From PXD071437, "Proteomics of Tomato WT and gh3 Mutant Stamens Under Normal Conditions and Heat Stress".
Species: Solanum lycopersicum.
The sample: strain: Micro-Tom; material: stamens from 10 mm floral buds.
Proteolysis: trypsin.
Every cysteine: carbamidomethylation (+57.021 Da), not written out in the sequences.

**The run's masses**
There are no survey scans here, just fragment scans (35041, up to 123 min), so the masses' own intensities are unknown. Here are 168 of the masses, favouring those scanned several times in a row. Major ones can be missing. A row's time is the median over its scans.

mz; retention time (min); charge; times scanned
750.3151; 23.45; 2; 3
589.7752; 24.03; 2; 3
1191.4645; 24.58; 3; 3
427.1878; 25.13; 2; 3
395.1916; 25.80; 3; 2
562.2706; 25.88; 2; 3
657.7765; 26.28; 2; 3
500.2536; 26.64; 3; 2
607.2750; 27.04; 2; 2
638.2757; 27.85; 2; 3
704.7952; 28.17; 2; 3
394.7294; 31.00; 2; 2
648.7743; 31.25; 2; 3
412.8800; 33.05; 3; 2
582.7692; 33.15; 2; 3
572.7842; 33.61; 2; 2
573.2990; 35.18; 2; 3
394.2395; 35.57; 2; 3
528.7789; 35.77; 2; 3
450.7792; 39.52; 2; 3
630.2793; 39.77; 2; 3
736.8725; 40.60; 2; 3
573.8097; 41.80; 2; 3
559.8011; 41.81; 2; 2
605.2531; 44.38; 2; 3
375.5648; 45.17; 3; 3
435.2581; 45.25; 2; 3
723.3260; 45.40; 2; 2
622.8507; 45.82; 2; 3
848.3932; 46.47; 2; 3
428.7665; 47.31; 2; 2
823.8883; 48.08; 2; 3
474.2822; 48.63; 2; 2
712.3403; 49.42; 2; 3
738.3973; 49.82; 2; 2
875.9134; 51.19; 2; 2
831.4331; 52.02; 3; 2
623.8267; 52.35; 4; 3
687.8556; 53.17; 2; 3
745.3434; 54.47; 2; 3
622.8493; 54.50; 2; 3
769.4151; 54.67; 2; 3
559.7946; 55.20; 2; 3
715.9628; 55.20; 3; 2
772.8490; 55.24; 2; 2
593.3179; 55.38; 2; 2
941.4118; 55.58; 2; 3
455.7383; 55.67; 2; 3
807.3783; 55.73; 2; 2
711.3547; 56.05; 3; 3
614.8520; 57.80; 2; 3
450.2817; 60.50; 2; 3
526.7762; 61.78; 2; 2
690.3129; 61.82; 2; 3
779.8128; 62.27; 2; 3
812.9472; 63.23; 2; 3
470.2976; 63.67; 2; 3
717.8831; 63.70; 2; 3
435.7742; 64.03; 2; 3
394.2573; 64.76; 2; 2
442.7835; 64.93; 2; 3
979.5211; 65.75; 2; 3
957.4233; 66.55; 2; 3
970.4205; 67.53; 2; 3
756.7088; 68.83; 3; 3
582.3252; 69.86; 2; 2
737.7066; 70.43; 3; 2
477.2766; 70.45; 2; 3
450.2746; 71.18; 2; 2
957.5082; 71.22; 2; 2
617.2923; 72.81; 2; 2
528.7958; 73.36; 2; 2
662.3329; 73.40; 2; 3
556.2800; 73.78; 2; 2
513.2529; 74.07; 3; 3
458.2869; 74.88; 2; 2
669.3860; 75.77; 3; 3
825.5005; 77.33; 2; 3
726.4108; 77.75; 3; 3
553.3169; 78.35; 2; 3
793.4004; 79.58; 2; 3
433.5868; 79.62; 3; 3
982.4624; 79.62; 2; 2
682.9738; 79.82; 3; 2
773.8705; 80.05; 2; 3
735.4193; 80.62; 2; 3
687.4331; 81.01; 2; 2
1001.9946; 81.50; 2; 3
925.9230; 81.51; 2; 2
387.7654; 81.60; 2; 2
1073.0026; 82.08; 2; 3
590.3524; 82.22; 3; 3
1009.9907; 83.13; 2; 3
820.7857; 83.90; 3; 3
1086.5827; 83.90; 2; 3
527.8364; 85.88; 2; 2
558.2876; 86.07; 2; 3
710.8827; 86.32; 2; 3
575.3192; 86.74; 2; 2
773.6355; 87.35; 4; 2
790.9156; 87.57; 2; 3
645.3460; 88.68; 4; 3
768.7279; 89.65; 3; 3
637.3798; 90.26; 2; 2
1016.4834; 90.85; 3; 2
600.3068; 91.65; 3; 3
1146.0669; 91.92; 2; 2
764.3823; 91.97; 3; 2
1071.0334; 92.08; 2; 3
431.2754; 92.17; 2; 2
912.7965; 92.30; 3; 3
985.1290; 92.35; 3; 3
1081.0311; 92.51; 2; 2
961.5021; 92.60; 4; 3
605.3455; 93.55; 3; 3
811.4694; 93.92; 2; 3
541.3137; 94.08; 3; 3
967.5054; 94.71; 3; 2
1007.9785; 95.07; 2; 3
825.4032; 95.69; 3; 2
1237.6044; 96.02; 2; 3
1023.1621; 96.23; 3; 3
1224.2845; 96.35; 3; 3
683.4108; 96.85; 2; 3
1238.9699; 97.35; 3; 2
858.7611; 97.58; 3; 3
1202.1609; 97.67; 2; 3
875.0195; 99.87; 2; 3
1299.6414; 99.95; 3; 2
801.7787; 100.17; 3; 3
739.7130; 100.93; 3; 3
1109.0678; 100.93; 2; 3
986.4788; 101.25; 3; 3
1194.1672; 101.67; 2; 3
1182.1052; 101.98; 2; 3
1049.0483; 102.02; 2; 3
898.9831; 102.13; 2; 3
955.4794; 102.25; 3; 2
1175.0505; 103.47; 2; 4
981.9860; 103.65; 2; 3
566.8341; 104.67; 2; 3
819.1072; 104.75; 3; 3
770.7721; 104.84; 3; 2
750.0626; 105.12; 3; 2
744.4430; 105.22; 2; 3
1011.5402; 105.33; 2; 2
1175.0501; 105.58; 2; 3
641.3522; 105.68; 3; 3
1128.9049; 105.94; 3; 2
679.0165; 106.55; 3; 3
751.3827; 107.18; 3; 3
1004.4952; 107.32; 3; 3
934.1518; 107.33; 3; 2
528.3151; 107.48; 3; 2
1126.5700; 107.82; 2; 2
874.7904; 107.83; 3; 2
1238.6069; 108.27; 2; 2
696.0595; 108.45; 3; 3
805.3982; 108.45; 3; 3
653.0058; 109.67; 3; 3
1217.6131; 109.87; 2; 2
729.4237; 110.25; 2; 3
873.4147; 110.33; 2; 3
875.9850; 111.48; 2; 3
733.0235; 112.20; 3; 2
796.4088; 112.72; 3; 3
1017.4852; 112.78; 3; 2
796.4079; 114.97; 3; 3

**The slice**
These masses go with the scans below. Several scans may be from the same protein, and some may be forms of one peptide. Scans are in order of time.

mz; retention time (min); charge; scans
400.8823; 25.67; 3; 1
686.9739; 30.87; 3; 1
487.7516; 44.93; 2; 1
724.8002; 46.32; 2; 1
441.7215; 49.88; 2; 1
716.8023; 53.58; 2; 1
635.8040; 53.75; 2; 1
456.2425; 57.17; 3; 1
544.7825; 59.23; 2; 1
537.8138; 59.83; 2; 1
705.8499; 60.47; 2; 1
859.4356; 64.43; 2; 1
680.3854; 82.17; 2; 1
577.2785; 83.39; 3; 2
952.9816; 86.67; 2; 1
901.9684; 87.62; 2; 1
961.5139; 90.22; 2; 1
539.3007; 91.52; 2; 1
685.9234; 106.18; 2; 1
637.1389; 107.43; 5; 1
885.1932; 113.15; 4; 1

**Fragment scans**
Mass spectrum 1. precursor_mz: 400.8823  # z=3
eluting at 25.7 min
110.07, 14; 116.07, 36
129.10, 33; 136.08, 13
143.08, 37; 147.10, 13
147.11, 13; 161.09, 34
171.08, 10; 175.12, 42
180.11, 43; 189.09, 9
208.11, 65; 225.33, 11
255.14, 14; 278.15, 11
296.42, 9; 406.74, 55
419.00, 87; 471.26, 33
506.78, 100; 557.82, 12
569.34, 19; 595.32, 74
Suggested sequence: STAESRPTVPR
Estimated probability: 0.99
Also possible: nothing close
From: Nucleolar GTP-binding protein 1 (A0A3Q7EIK7)
Annotated peaks:
y_1	175.12
y_5	569.34
y_7 2+	406.74
y_8 2+	471.26
y_9 2+	506.78
b_2	189.09
y_2-NH3	255.14
b_2-H2O	171.08
a_2	161.09

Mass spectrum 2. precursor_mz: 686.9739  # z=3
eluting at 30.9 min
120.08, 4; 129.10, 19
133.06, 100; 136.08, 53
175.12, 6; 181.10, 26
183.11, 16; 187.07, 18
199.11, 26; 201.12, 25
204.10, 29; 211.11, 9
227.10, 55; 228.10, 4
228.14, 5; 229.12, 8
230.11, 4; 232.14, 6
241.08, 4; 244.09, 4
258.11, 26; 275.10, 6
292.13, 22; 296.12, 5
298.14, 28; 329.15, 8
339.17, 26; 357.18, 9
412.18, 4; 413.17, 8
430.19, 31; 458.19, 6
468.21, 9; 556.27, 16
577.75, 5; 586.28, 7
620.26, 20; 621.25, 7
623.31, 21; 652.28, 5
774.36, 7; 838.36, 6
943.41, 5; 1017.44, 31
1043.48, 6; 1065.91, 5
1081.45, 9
Suggested sequence: EVQEAEQEKAEQETPEAN
Estimated probability: 0.90
Also possible: nothing close
From: Delta(24)-sterol reductase (SSR2, A0A0C6G3Q8)
Annotated peaks:
y_1	133.06
y_2	204.10
y_4	430.19
b_2	229.12
b_3	357.18
b_8	943.41
y_2-NH3	187.07
y_4-H2O	412.18
y_4-NH3	413.17
b_2-H2O	211.11
b_3-H2O	339.17
b_4-H2O	468.21
a_2	201.12
int. PEA	298.14
int. QEA	329.15
int. QEAE	458.19

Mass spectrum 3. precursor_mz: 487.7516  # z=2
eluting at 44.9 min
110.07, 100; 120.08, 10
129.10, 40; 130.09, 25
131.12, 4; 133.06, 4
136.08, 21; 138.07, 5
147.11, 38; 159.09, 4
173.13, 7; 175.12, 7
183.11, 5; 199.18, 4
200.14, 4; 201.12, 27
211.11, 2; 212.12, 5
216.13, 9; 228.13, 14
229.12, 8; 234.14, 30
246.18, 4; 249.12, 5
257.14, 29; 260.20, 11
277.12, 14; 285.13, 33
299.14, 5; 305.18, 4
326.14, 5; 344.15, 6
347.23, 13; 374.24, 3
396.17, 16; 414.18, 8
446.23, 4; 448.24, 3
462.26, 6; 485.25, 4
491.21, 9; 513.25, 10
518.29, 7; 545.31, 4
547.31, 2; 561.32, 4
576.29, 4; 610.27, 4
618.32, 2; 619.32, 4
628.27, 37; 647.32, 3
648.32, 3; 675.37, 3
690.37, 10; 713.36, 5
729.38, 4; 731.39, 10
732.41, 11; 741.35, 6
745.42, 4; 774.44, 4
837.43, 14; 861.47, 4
Suggested sequence: HFEVDLSK
Estimated probability: 0.99
Also possible: nothing close
From: Delta(24)-sterol reductase (SSR2, A0A0C6G3Q8)
Annotated peaks:
y_1	147.11
y_2	234.14
y_3	347.23
y_4	462.26
y_5	561.32
y_6	690.37
y_7	837.43
b_2	285.13
b_3	414.18
b_4	513.25
b_5	628.27
b_6	741.35
y_1-H2O	129.10
y_1-NH3	130.09
y_2-H2O	216.13
b_3-H2O	396.17
a_2	257.14
a_4	485.25
a_6	713.36
int. LS-CO	173.13
int. LS-H2O	183.11
int. LS	201.12
int. EV-H2O	211.11
int. EV	229.12
int. FE-CO	249.12
int. FE	277.12
int. EVD-H2O	326.14
int. EVD	344.15
int. FEVD	491.21
H immonium	110.07
F immonium	120.08

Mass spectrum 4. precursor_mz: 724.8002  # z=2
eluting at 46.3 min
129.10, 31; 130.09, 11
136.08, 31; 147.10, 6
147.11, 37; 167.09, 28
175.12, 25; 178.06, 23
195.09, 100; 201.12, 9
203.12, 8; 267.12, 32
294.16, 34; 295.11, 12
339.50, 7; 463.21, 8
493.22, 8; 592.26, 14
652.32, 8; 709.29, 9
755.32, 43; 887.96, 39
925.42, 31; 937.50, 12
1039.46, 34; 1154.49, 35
Suggested sequence: M[+15.9949]FDNGLYEQCR
Estimated probability: 0.99
Also possible: nothing close
From: Delta(24)-sterol reductase (SSR2, A0A0C6G3Q8)
Annotated peaks:
y_1	175.12
y_3	463.21
y_4	592.26
y_5	755.32
y_7	925.42
y_8	1039.46
y_9	1154.49
b_2	295.11
a_2	267.12
Y immonium	136.08

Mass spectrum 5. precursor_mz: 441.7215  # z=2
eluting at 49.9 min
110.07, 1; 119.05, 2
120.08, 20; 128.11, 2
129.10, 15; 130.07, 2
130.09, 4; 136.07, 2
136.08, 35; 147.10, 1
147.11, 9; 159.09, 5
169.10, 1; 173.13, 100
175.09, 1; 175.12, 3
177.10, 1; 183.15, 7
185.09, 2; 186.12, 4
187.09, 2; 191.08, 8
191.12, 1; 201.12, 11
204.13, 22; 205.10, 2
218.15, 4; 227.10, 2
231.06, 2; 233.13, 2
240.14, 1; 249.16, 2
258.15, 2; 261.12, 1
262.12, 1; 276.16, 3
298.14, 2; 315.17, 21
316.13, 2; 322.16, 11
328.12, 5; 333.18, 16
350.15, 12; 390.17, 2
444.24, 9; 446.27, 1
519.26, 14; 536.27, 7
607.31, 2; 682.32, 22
Suggested sequence: SLYWEGK
Estimated probability: 0.99
Also possible: nothing close
From: Delta(24)-sterol reductase (SSR2, A0A0C6G3Q8)
Annotated peaks:
y_1	147.11
y_2	204.13
y_3	333.18
y_4	519.26
y_5	682.32
b_2	201.12
y_1-H2O	129.10
y_1-NH3	130.09
y_2-H2O	186.12
y_3-H2O	315.17
a_2	173.13
int. WE	316.13
int. YW-CO	322.16
int. YW	350.15
Y immonium	136.08
W immonium	159.09

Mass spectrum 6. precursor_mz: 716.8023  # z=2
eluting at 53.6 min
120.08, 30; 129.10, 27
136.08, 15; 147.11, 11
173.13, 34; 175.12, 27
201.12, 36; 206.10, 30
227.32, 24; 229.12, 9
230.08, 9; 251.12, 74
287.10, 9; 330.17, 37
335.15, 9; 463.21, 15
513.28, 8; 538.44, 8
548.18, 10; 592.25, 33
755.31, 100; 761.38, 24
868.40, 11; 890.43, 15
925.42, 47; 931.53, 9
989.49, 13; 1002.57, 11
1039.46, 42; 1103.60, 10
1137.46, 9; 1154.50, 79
Compared with scan 4, the neutral mass is about 16.00 Da lighter. Shared peaks include scan 4's y_1, y_3, y_4, y_5, y_7, y_8 and y_9.
Suggested sequence: MFDNGLYEQCR
Estimated probability: 0.99
Also possible: nothing close
From: Delta(24)-sterol reductase (SSR2, A0A0C6G3Q8)
Annotated peaks:
y_1	175.12
y_2	335.15
y_3	463.21
y_4	592.25
y_5	755.31
y_6	868.40
y_7	925.42
y_8	1039.46
y_9	1154.50
y_9-NH3	1137.46
b_5-NH3	548.18
a_2	251.12
int. DN	230.08
F immonium	120.08
Y immonium	136.08
Looks chimeric with: SIEIVEGDGGAGSIK, 2+, precursor 716.37. Ions: y_1 147.11, b_2 201.12, b_3 330.17, y_9 761.38, y_10 890.43, y_11 989.49

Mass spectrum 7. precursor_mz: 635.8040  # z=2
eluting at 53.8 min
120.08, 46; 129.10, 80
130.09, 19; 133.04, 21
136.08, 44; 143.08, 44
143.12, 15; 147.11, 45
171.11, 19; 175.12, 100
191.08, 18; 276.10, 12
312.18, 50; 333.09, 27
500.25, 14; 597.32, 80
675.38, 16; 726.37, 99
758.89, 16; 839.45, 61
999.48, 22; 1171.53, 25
Suggested sequence: VGDCLEWVHR
Estimated probability: 0.99
Also possible: nothing close
From: Delta(24)-sterol reductase (SSR2, A0A0C6G3Q8)
Annotated peaks:
y_1	175.12
y_2	312.18
y_4	597.32
y_5	726.37
y_6	839.45
y_7	999.48
y_7 2+	500.25
y_9	1171.53
a_2	129.10
int. GDC	333.09
C(cam) immonium	133.04

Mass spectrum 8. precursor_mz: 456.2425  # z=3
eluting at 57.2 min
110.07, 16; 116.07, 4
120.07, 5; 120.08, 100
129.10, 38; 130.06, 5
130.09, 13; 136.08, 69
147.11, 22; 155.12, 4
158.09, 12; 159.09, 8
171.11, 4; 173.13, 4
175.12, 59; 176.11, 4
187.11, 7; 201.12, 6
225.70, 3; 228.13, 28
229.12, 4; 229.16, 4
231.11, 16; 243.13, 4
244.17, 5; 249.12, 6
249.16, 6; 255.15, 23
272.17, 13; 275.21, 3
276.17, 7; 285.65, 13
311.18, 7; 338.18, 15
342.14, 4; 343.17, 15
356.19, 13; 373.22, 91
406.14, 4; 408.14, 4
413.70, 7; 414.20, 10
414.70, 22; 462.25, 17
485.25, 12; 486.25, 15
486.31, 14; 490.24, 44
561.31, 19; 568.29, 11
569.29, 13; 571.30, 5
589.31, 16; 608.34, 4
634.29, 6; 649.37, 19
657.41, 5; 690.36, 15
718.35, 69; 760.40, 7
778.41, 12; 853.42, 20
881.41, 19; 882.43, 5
Suggested sequence: RGEFVEYIPTR
Estimated probability: 0.99
Also possible: nothing close
From: Delta(24)-sterol reductase (SSR2, A0A0C6G3Q8)
Annotated peaks:
y_1	175.12
y_2	276.17
y_3	373.22
y_3 2+	187.11
y_4	486.31
y_5	649.37
y_6	778.41
b_3	343.17
b_4	490.24
b_5	589.31
b_6	718.35
b_7	881.41
y_1-NH3	158.09
y_3-NH3	356.19
y_6-H2O	760.40
y_9-H2O 2+	568.29
b_5-H2O	571.30
a_4	462.25
a_5	561.31
a_7	853.42
int. VE-CO	201.12
int. VE	229.12
F immonium	120.08
Y immonium	136.08

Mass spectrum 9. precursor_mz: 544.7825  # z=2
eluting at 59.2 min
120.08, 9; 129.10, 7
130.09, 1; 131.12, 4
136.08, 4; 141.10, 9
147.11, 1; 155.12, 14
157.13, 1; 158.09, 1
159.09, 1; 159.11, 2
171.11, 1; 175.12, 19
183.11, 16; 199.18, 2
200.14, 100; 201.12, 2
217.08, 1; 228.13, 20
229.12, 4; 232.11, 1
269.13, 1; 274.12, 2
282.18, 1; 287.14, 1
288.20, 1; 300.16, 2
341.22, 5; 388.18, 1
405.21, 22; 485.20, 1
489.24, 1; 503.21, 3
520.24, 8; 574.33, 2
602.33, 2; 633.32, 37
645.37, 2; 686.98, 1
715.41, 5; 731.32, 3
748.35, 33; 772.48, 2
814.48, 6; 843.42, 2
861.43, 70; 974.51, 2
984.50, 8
Suggested sequence: NILDIDTER
Estimated probability: 0.99
Also possible: nothing close
From: Delta(24)-sterol reductase (SSR2, A0A0C6G3Q8)
Annotated peaks:
y_1	175.12
y_3	405.21
y_4	520.24
y_5	633.32
y_6	748.35
y_7	861.43
y_8	974.51
b_2	228.13
b_3	341.22
y_1-NH3	158.09
y_2-NH3	287.14
y_3-NH3	388.18
y_4-NH3	503.21
y_6-NH3	731.32
y_7-H2O	843.42
a_2	200.14
int. LD-CO	201.12
int. DT	217.08
int. LD	229.12

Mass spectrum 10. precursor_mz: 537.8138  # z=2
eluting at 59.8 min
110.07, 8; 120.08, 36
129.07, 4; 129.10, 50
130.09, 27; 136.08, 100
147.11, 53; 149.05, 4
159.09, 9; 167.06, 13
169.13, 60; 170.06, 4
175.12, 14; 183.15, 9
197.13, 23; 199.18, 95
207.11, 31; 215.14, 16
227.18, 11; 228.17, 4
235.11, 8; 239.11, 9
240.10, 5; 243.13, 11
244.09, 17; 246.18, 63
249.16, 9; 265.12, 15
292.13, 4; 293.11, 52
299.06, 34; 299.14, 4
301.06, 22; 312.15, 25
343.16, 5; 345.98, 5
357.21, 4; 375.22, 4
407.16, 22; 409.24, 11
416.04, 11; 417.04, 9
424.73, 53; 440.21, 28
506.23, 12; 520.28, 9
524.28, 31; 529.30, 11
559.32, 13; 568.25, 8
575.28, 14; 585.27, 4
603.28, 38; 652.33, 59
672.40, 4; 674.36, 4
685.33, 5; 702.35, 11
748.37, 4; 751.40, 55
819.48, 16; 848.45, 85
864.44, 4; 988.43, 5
Suggested sequence: LIPVDQYVK
Estimated probability: 0.99
Also possible: nothing close
From: Delta(24)-sterol reductase (SSR2, A0A0C6G3Q8)
Annotated peaks:
y_1	147.11
y_2	246.18
y_3	409.24
y_5	652.33
y_6	751.40
y_7	848.45
y_7 2+	424.73
b_2	227.18
y_1-H2O	129.10
y_1-NH3	130.09
y_2-H2O	228.17
y_4-NH3	520.28
a_2	199.18
p-NH3 2+	529.30
int. PV-CO	169.13
int. PV	197.13
int. DQ	244.09
int. QY	292.13
int. PVD	312.15
int. VDQ	343.16
int. DQY	407.16
int. PVDQ	440.21
int. VDQY	506.23
int. PVDQY	603.28
int. PVDQYV	702.35
Y immonium	136.08

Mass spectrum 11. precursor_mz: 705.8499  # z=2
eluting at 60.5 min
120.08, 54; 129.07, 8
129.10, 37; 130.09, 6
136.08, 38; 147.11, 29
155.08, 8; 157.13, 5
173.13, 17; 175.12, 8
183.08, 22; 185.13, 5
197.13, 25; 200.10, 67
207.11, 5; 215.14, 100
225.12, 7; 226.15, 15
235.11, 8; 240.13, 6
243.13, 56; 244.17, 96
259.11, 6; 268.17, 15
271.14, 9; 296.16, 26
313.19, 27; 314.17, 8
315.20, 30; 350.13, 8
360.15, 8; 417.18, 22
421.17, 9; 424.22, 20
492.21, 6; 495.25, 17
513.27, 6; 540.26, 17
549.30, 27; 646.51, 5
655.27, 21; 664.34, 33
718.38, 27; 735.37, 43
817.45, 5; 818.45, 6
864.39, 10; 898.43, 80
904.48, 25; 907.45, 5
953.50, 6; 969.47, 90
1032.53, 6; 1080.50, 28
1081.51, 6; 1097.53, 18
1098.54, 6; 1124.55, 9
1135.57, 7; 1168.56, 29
Suggested sequence: ELAQAYADSFAPK
Estimated probability: 0.99
Also possible: nothing close
From: Delta(24)-sterol reductase (SSR2, A0A0C6G3Q8)
Annotated peaks:
y_1	147.11
y_2	244.17
y_3	315.20
y_5	549.30
y_6	664.34
y_7	735.37
y_8	898.43
y_9	969.47
y_10	1097.53
y_11	1168.56
b_2	243.13
b_3	314.17
b_5	513.27
y_1-H2O	129.10
y_1-NH3	130.09
y_2-H2O	226.15
y_10-NH3	1080.50
y_10-H2O 2+	540.26
b_2-H2O	225.12
b_3-H2O	296.16
b_4-H2O	424.22
b_5-H2O	495.25
a_2	215.14
int. LA-CO	157.13
int. LA	185.13
int. AQ	200.10
int. AY-CO	207.11
int. AY	235.11
int. AQA	271.14
int. LAQ	313.19
int. YAD	350.13
int. AYAD	421.17
F immonium	120.08
Y immonium	136.08

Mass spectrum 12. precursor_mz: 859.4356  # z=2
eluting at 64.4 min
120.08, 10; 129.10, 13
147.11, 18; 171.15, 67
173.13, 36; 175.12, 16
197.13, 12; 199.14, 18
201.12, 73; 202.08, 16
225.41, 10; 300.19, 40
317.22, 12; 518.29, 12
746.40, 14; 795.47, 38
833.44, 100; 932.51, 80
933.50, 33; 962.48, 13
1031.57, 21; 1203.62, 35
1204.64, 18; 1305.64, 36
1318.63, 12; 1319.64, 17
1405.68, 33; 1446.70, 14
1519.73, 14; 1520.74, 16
Suggested sequence: VVNSDGDVVSLDETLR
Estimated probability: 0.99
Also possible: nothing close
From: Calcium-transporting ATPase (LOC101246688, A0A3Q7EZ78)
Annotated peaks:
y_1	175.12
y_4	518.29
y_6	746.40
y_7	833.44
y_8	932.51
y_9	1031.57
y_11	1203.62
y_12	1318.63
y_13	1405.68
y_14	1519.73
b_2	199.14
a_2	171.15
int. SL-CO	173.13
int. SL	201.12
int. NS	202.08
int. VSL	300.19
y_12 M+1	1319.64
y_14 M+1	1520.74

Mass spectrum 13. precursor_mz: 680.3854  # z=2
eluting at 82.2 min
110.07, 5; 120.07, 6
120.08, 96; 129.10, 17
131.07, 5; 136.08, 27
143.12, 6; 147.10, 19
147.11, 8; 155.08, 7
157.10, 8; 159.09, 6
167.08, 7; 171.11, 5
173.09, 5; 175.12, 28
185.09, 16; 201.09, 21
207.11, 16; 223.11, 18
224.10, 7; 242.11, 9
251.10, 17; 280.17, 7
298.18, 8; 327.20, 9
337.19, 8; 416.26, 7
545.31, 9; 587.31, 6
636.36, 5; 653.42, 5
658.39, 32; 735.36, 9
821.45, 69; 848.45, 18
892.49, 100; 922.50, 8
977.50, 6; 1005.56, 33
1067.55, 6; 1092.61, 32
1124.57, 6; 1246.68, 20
Suggested sequence: IGPSLAYLEQIR
Estimated probability: 0.99
Also possible: nothing close
From: Nucleolar GTP-binding protein 1 (A0A3Q7EIK7)
Annotated peaks:
y_1	175.12
y_3	416.26
y_4	545.31
y_5	658.39
y_6	821.45
y_7	892.49
y_8	1005.56
y_9	1092.61
y_11	1246.68
b_2	171.11
b_4-H2O	337.19
a_2	143.12
int. GP	155.08
int. PS-CO	157.10
int. PS-H2O	167.08
int. PS	185.09
int. GPS-H2O	224.10
int. GPS	242.11
int. PSL-H2O	280.17
int. PSL	298.18
Y immonium	136.08

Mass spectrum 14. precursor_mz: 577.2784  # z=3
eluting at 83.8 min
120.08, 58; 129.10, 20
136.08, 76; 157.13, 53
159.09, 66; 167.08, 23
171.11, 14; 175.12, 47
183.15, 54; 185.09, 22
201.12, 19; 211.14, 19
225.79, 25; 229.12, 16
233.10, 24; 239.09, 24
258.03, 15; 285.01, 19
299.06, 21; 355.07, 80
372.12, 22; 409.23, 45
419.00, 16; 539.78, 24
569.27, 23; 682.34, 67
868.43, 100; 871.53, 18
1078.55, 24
Suggested sequence: EMEVYPLWLCPHR
Estimated probability: 0.50
Also possible: EMEVYPIWLCPHR 0.50
I/L variants: identical fragment masses.
From: Delta(24)-sterol reductase (SSR2, A0A0C6G3Q8)
Annotated peaks, taking the likeliest candidate:
y_1	175.12
y_3	409.23
y_4	569.27
y_5	682.34
y_6	868.43
y_8	1078.55
y_8 2+	539.78
b_3-H2O	372.12
a_2	233.10
int. PL-CO	183.15
int. EV-CO	201.12
int. PL	211.14
int. EV	229.12
Y immonium	136.08
W immonium	159.09

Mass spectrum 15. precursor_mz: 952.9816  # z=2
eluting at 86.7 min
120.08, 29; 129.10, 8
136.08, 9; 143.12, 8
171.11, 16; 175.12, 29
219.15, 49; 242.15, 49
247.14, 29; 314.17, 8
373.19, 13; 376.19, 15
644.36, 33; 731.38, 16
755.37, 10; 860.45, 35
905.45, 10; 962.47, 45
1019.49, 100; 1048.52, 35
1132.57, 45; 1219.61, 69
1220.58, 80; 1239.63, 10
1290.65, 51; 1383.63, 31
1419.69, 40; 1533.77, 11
Suggested sequence: GIAMLEASLGGSSSPLQMR
Estimated probability: 0.99
Also possible: nothing close
From: Mitochondrial fission 1 protein (LOC101255974, A0A3Q7JDV9)
Annotated peaks:
y_1	175.12
y_5	644.36
y_6	731.38
y_8	905.45
y_9	962.47
y_10	1019.49
y_11	1132.57
y_12	1219.61
y_13	1290.65
y_14	1419.69
b_2	171.11
b_3	242.15
b_4	373.19
b_8-H2O	755.37
a_2	143.12
int. LEA	314.17
Looks chimeric with: FVEFYGDGMGELSLADR, 2+, precursor 953.44. Ions: b_2 247.14, b_3 376.19, y_8 860.45, y_10 1048.52, y_13 1383.63

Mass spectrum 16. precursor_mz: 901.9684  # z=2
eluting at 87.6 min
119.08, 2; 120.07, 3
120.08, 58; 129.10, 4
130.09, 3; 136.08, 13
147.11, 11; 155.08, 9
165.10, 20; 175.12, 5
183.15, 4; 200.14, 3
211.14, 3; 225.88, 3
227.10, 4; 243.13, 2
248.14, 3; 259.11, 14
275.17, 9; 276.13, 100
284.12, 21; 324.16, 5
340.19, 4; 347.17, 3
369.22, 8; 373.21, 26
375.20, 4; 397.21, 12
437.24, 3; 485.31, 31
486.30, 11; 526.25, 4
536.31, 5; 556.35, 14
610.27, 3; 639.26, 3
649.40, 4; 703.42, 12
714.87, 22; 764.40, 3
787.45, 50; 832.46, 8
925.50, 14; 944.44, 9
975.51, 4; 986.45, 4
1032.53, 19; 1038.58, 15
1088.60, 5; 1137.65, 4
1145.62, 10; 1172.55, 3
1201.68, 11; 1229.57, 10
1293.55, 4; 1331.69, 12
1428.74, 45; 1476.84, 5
Suggested sequence: FQVPGEIEAEFAPIGAK
Estimated probability: 0.99
Also possible: nothing close
From: soluble epoxide hydrolase (A0A3Q7GKH5)
Annotated peaks:
y_1	147.11
y_3	275.17
y_5	485.31
y_6	556.35
y_7	703.42
y_8	832.46
y_10	1032.53
y_11	1145.62
y_13	1331.69
y_14	1428.74
y_14 2+	714.87
y_15 2+	764.40
b_2	276.13
b_3	375.20
y_1-H2O	129.10
y_1-NH3	130.09
y_2-H2O	200.14
b_2-NH3	259.11
b_11-H2O	1229.57
a_2	248.14
int. PG	155.08
int. PI-CO	183.15
int. PI	211.14
int. EI	243.13
int. PGE	284.12
int. PGEI	397.21
int. PGEIE	526.25
F immonium	120.08
Looks chimeric with: ETPPELVLPDNILPEK, 2+, precursor 902.49. Ions: y_3 373.21, y_8 925.50, y_10 1137.65, y_13 1476.84

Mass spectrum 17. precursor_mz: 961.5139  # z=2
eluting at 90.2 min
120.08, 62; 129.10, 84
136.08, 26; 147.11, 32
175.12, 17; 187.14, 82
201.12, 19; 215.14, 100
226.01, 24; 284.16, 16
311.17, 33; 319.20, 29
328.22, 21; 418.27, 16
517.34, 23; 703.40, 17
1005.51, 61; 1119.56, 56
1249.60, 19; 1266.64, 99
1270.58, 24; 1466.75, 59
Suggested sequence: TLLQSIFNNTSGEVVATK
Estimated probability: 0.99
Also possible: nothing close
From: Calcium-transporting ATPase (LOC101246688, A0A3Q7EZ78)
Annotated peaks:
y_1	147.11
y_3	319.20
y_4	418.27
y_5	517.34
y_7	703.40
y_10	1005.51
y_11	1119.56
y_12	1266.64
y_14	1466.75
b_2	215.14
b_3	328.22
y_1-H2O	129.10
y_12-NH3	1249.60
a_2	187.14
int. SI	201.12
F immonium	120.08

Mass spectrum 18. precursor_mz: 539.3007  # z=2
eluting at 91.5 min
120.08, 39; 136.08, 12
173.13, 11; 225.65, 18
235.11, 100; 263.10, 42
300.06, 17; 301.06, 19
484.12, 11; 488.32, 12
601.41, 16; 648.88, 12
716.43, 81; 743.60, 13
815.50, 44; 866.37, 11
Suggested sequence: DFVDIILSR
Estimated probability: 0.99
Also possible: nothing close
From: Nucleolar GTP-binding protein 1 (A0A3Q7EIK7)
Annotated peaks:
y_4	488.32
y_5	601.41
y_6	716.43
y_7	815.50
b_2	263.10
a_2	235.11
F immonium	120.08

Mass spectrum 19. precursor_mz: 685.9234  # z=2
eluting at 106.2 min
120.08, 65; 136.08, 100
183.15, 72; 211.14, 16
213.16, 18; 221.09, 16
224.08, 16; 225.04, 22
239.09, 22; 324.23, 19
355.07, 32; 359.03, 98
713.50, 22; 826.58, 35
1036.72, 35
Suggested sequence: YGNPIIILNLIK
Estimated probability: 0.90
Also possible: nothing close
From: SAC domain-containing protein (A0A3Q7GM65)
Annotated peaks:
y_6	713.50
y_7	826.58
y_9	1036.72
b_2	221.09
int. PII	324.23
Y immonium	136.08

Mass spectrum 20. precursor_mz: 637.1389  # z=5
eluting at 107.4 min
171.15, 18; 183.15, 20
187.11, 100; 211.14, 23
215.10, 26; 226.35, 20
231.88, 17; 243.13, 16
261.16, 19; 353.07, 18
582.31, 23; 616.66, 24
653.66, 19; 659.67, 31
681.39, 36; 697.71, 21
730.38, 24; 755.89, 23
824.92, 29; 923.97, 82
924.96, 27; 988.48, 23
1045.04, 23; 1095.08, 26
Suggested sequence: DVPLLEEVVVLEGAAHFVNQERPHEINK
Estimated probability: 0.60
Also possible: nothing close
From: soluble epoxide hydrolase (A0A3Q7GKH5), if the peptide is right
Annotated peaks:
y_2	261.16
y_12 2+	755.89
y_16 2+	923.97
y_17 2+	988.48
y_18 2+	1045.04
b_2	215.10
a_2	187.11
int. PL-CO	183.15
int. PL	211.14
int. LE	243.13
int. PLLEE	582.31
int. PLLEEV	681.39

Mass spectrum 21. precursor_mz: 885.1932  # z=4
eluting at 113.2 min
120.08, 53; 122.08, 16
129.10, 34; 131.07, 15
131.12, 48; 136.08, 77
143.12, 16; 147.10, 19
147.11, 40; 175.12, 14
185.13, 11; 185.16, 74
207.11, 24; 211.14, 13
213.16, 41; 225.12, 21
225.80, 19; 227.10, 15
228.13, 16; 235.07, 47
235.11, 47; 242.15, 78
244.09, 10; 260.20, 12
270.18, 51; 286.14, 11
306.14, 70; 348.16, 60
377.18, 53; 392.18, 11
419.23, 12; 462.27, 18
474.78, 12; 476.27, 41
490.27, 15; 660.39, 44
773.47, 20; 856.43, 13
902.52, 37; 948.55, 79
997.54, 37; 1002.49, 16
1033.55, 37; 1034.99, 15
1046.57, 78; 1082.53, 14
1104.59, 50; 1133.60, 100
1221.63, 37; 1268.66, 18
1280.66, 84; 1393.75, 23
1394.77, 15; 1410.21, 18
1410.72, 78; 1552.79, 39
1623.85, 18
Suggested sequence: unidentified

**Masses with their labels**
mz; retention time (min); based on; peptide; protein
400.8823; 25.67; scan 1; STAESRPTVPR; Nucleolar GTP-binding protein 1 (A0A3Q7EIK7)
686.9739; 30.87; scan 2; EVQEAEQEKAEQETPEAN; SSR2
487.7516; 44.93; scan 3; HFEVDLSK; SSR2
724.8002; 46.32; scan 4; M[+15.9949]FDNGLYEQCR; SSR2
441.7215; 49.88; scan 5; SLYWEGK; SSR2
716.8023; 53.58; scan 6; MFDNGLYEQCR; SSR2
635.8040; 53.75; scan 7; VGDCLEWVHR; SSR2
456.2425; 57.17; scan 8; RGEFVEYIPTR; SSR2
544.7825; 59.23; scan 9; NILDIDTER; SSR2
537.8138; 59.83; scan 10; LIPVDQYVK; SSR2
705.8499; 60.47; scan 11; ELAQAYADSFAPK; SSR2
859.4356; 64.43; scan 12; VVNSDGDVVSLDETLR; Calcium-transporting ATPase (A0A3Q7EZ78)
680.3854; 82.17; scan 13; IGPSLAYLEQIR; Nucleolar GTP-binding protein 1 (A0A3Q7EIK7)
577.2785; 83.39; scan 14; EMEVYPLWLCPHR (I or L uncertain); SSR2
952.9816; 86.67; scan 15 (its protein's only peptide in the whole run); GIAMLEASLGGSSSPLQMR; Mitochondrial fission 1 protein (A0A3Q7JDV9) (rests on one peptide)
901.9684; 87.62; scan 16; FQVPGEIEAEFAPIGAK; soluble epoxide hydrolase (A0A3Q7GKH5)
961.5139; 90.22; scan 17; TLLQSIFNNTSGEVVATK; Calcium-transporting ATPase (A0A3Q7EZ78)
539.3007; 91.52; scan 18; DFVDIILSR; Nucleolar GTP-binding protein 1 (A0A3Q7EIK7)
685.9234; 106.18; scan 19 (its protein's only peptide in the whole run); YGNPIIILNLIK; SAC domain-containing protein (A0A3Q7GM65) (rests on one peptide)
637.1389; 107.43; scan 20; DVPLLEEVVVLEGAAHFVNQERPHEINK (uncertain); soluble epoxide hydrolase (A0A3Q7GKH5), if the peptide is right
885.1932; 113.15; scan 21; no label; -

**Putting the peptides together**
- Scans 1, 13 and 18: 3 peptides of Nucleolar GTP-binding protein 1 (A0A3Q7EIK7). These scans cover residues 17-25, 144-155 and 523-533 of its 680 residues.
- Scans 2, 3, 4, 5, 6, 7, 8, 9, 10, 11 and 14: 10 peptides of Delta(24)-sterol reductase (SSR2, A0A0C6G3Q8). These scans cover residues 109-116, 119-127, 231-239, 251-263, 328-338, 347-353, 407-429, 514-524 and 549-566 of its 566 residues.
- Scans 12 and 17: 2 peptides of Calcium-transporting ATPase (LOC101246688, A0A3Q7EZ78). These scans cover residues 500-517 and 594-609 of its 1017 residues.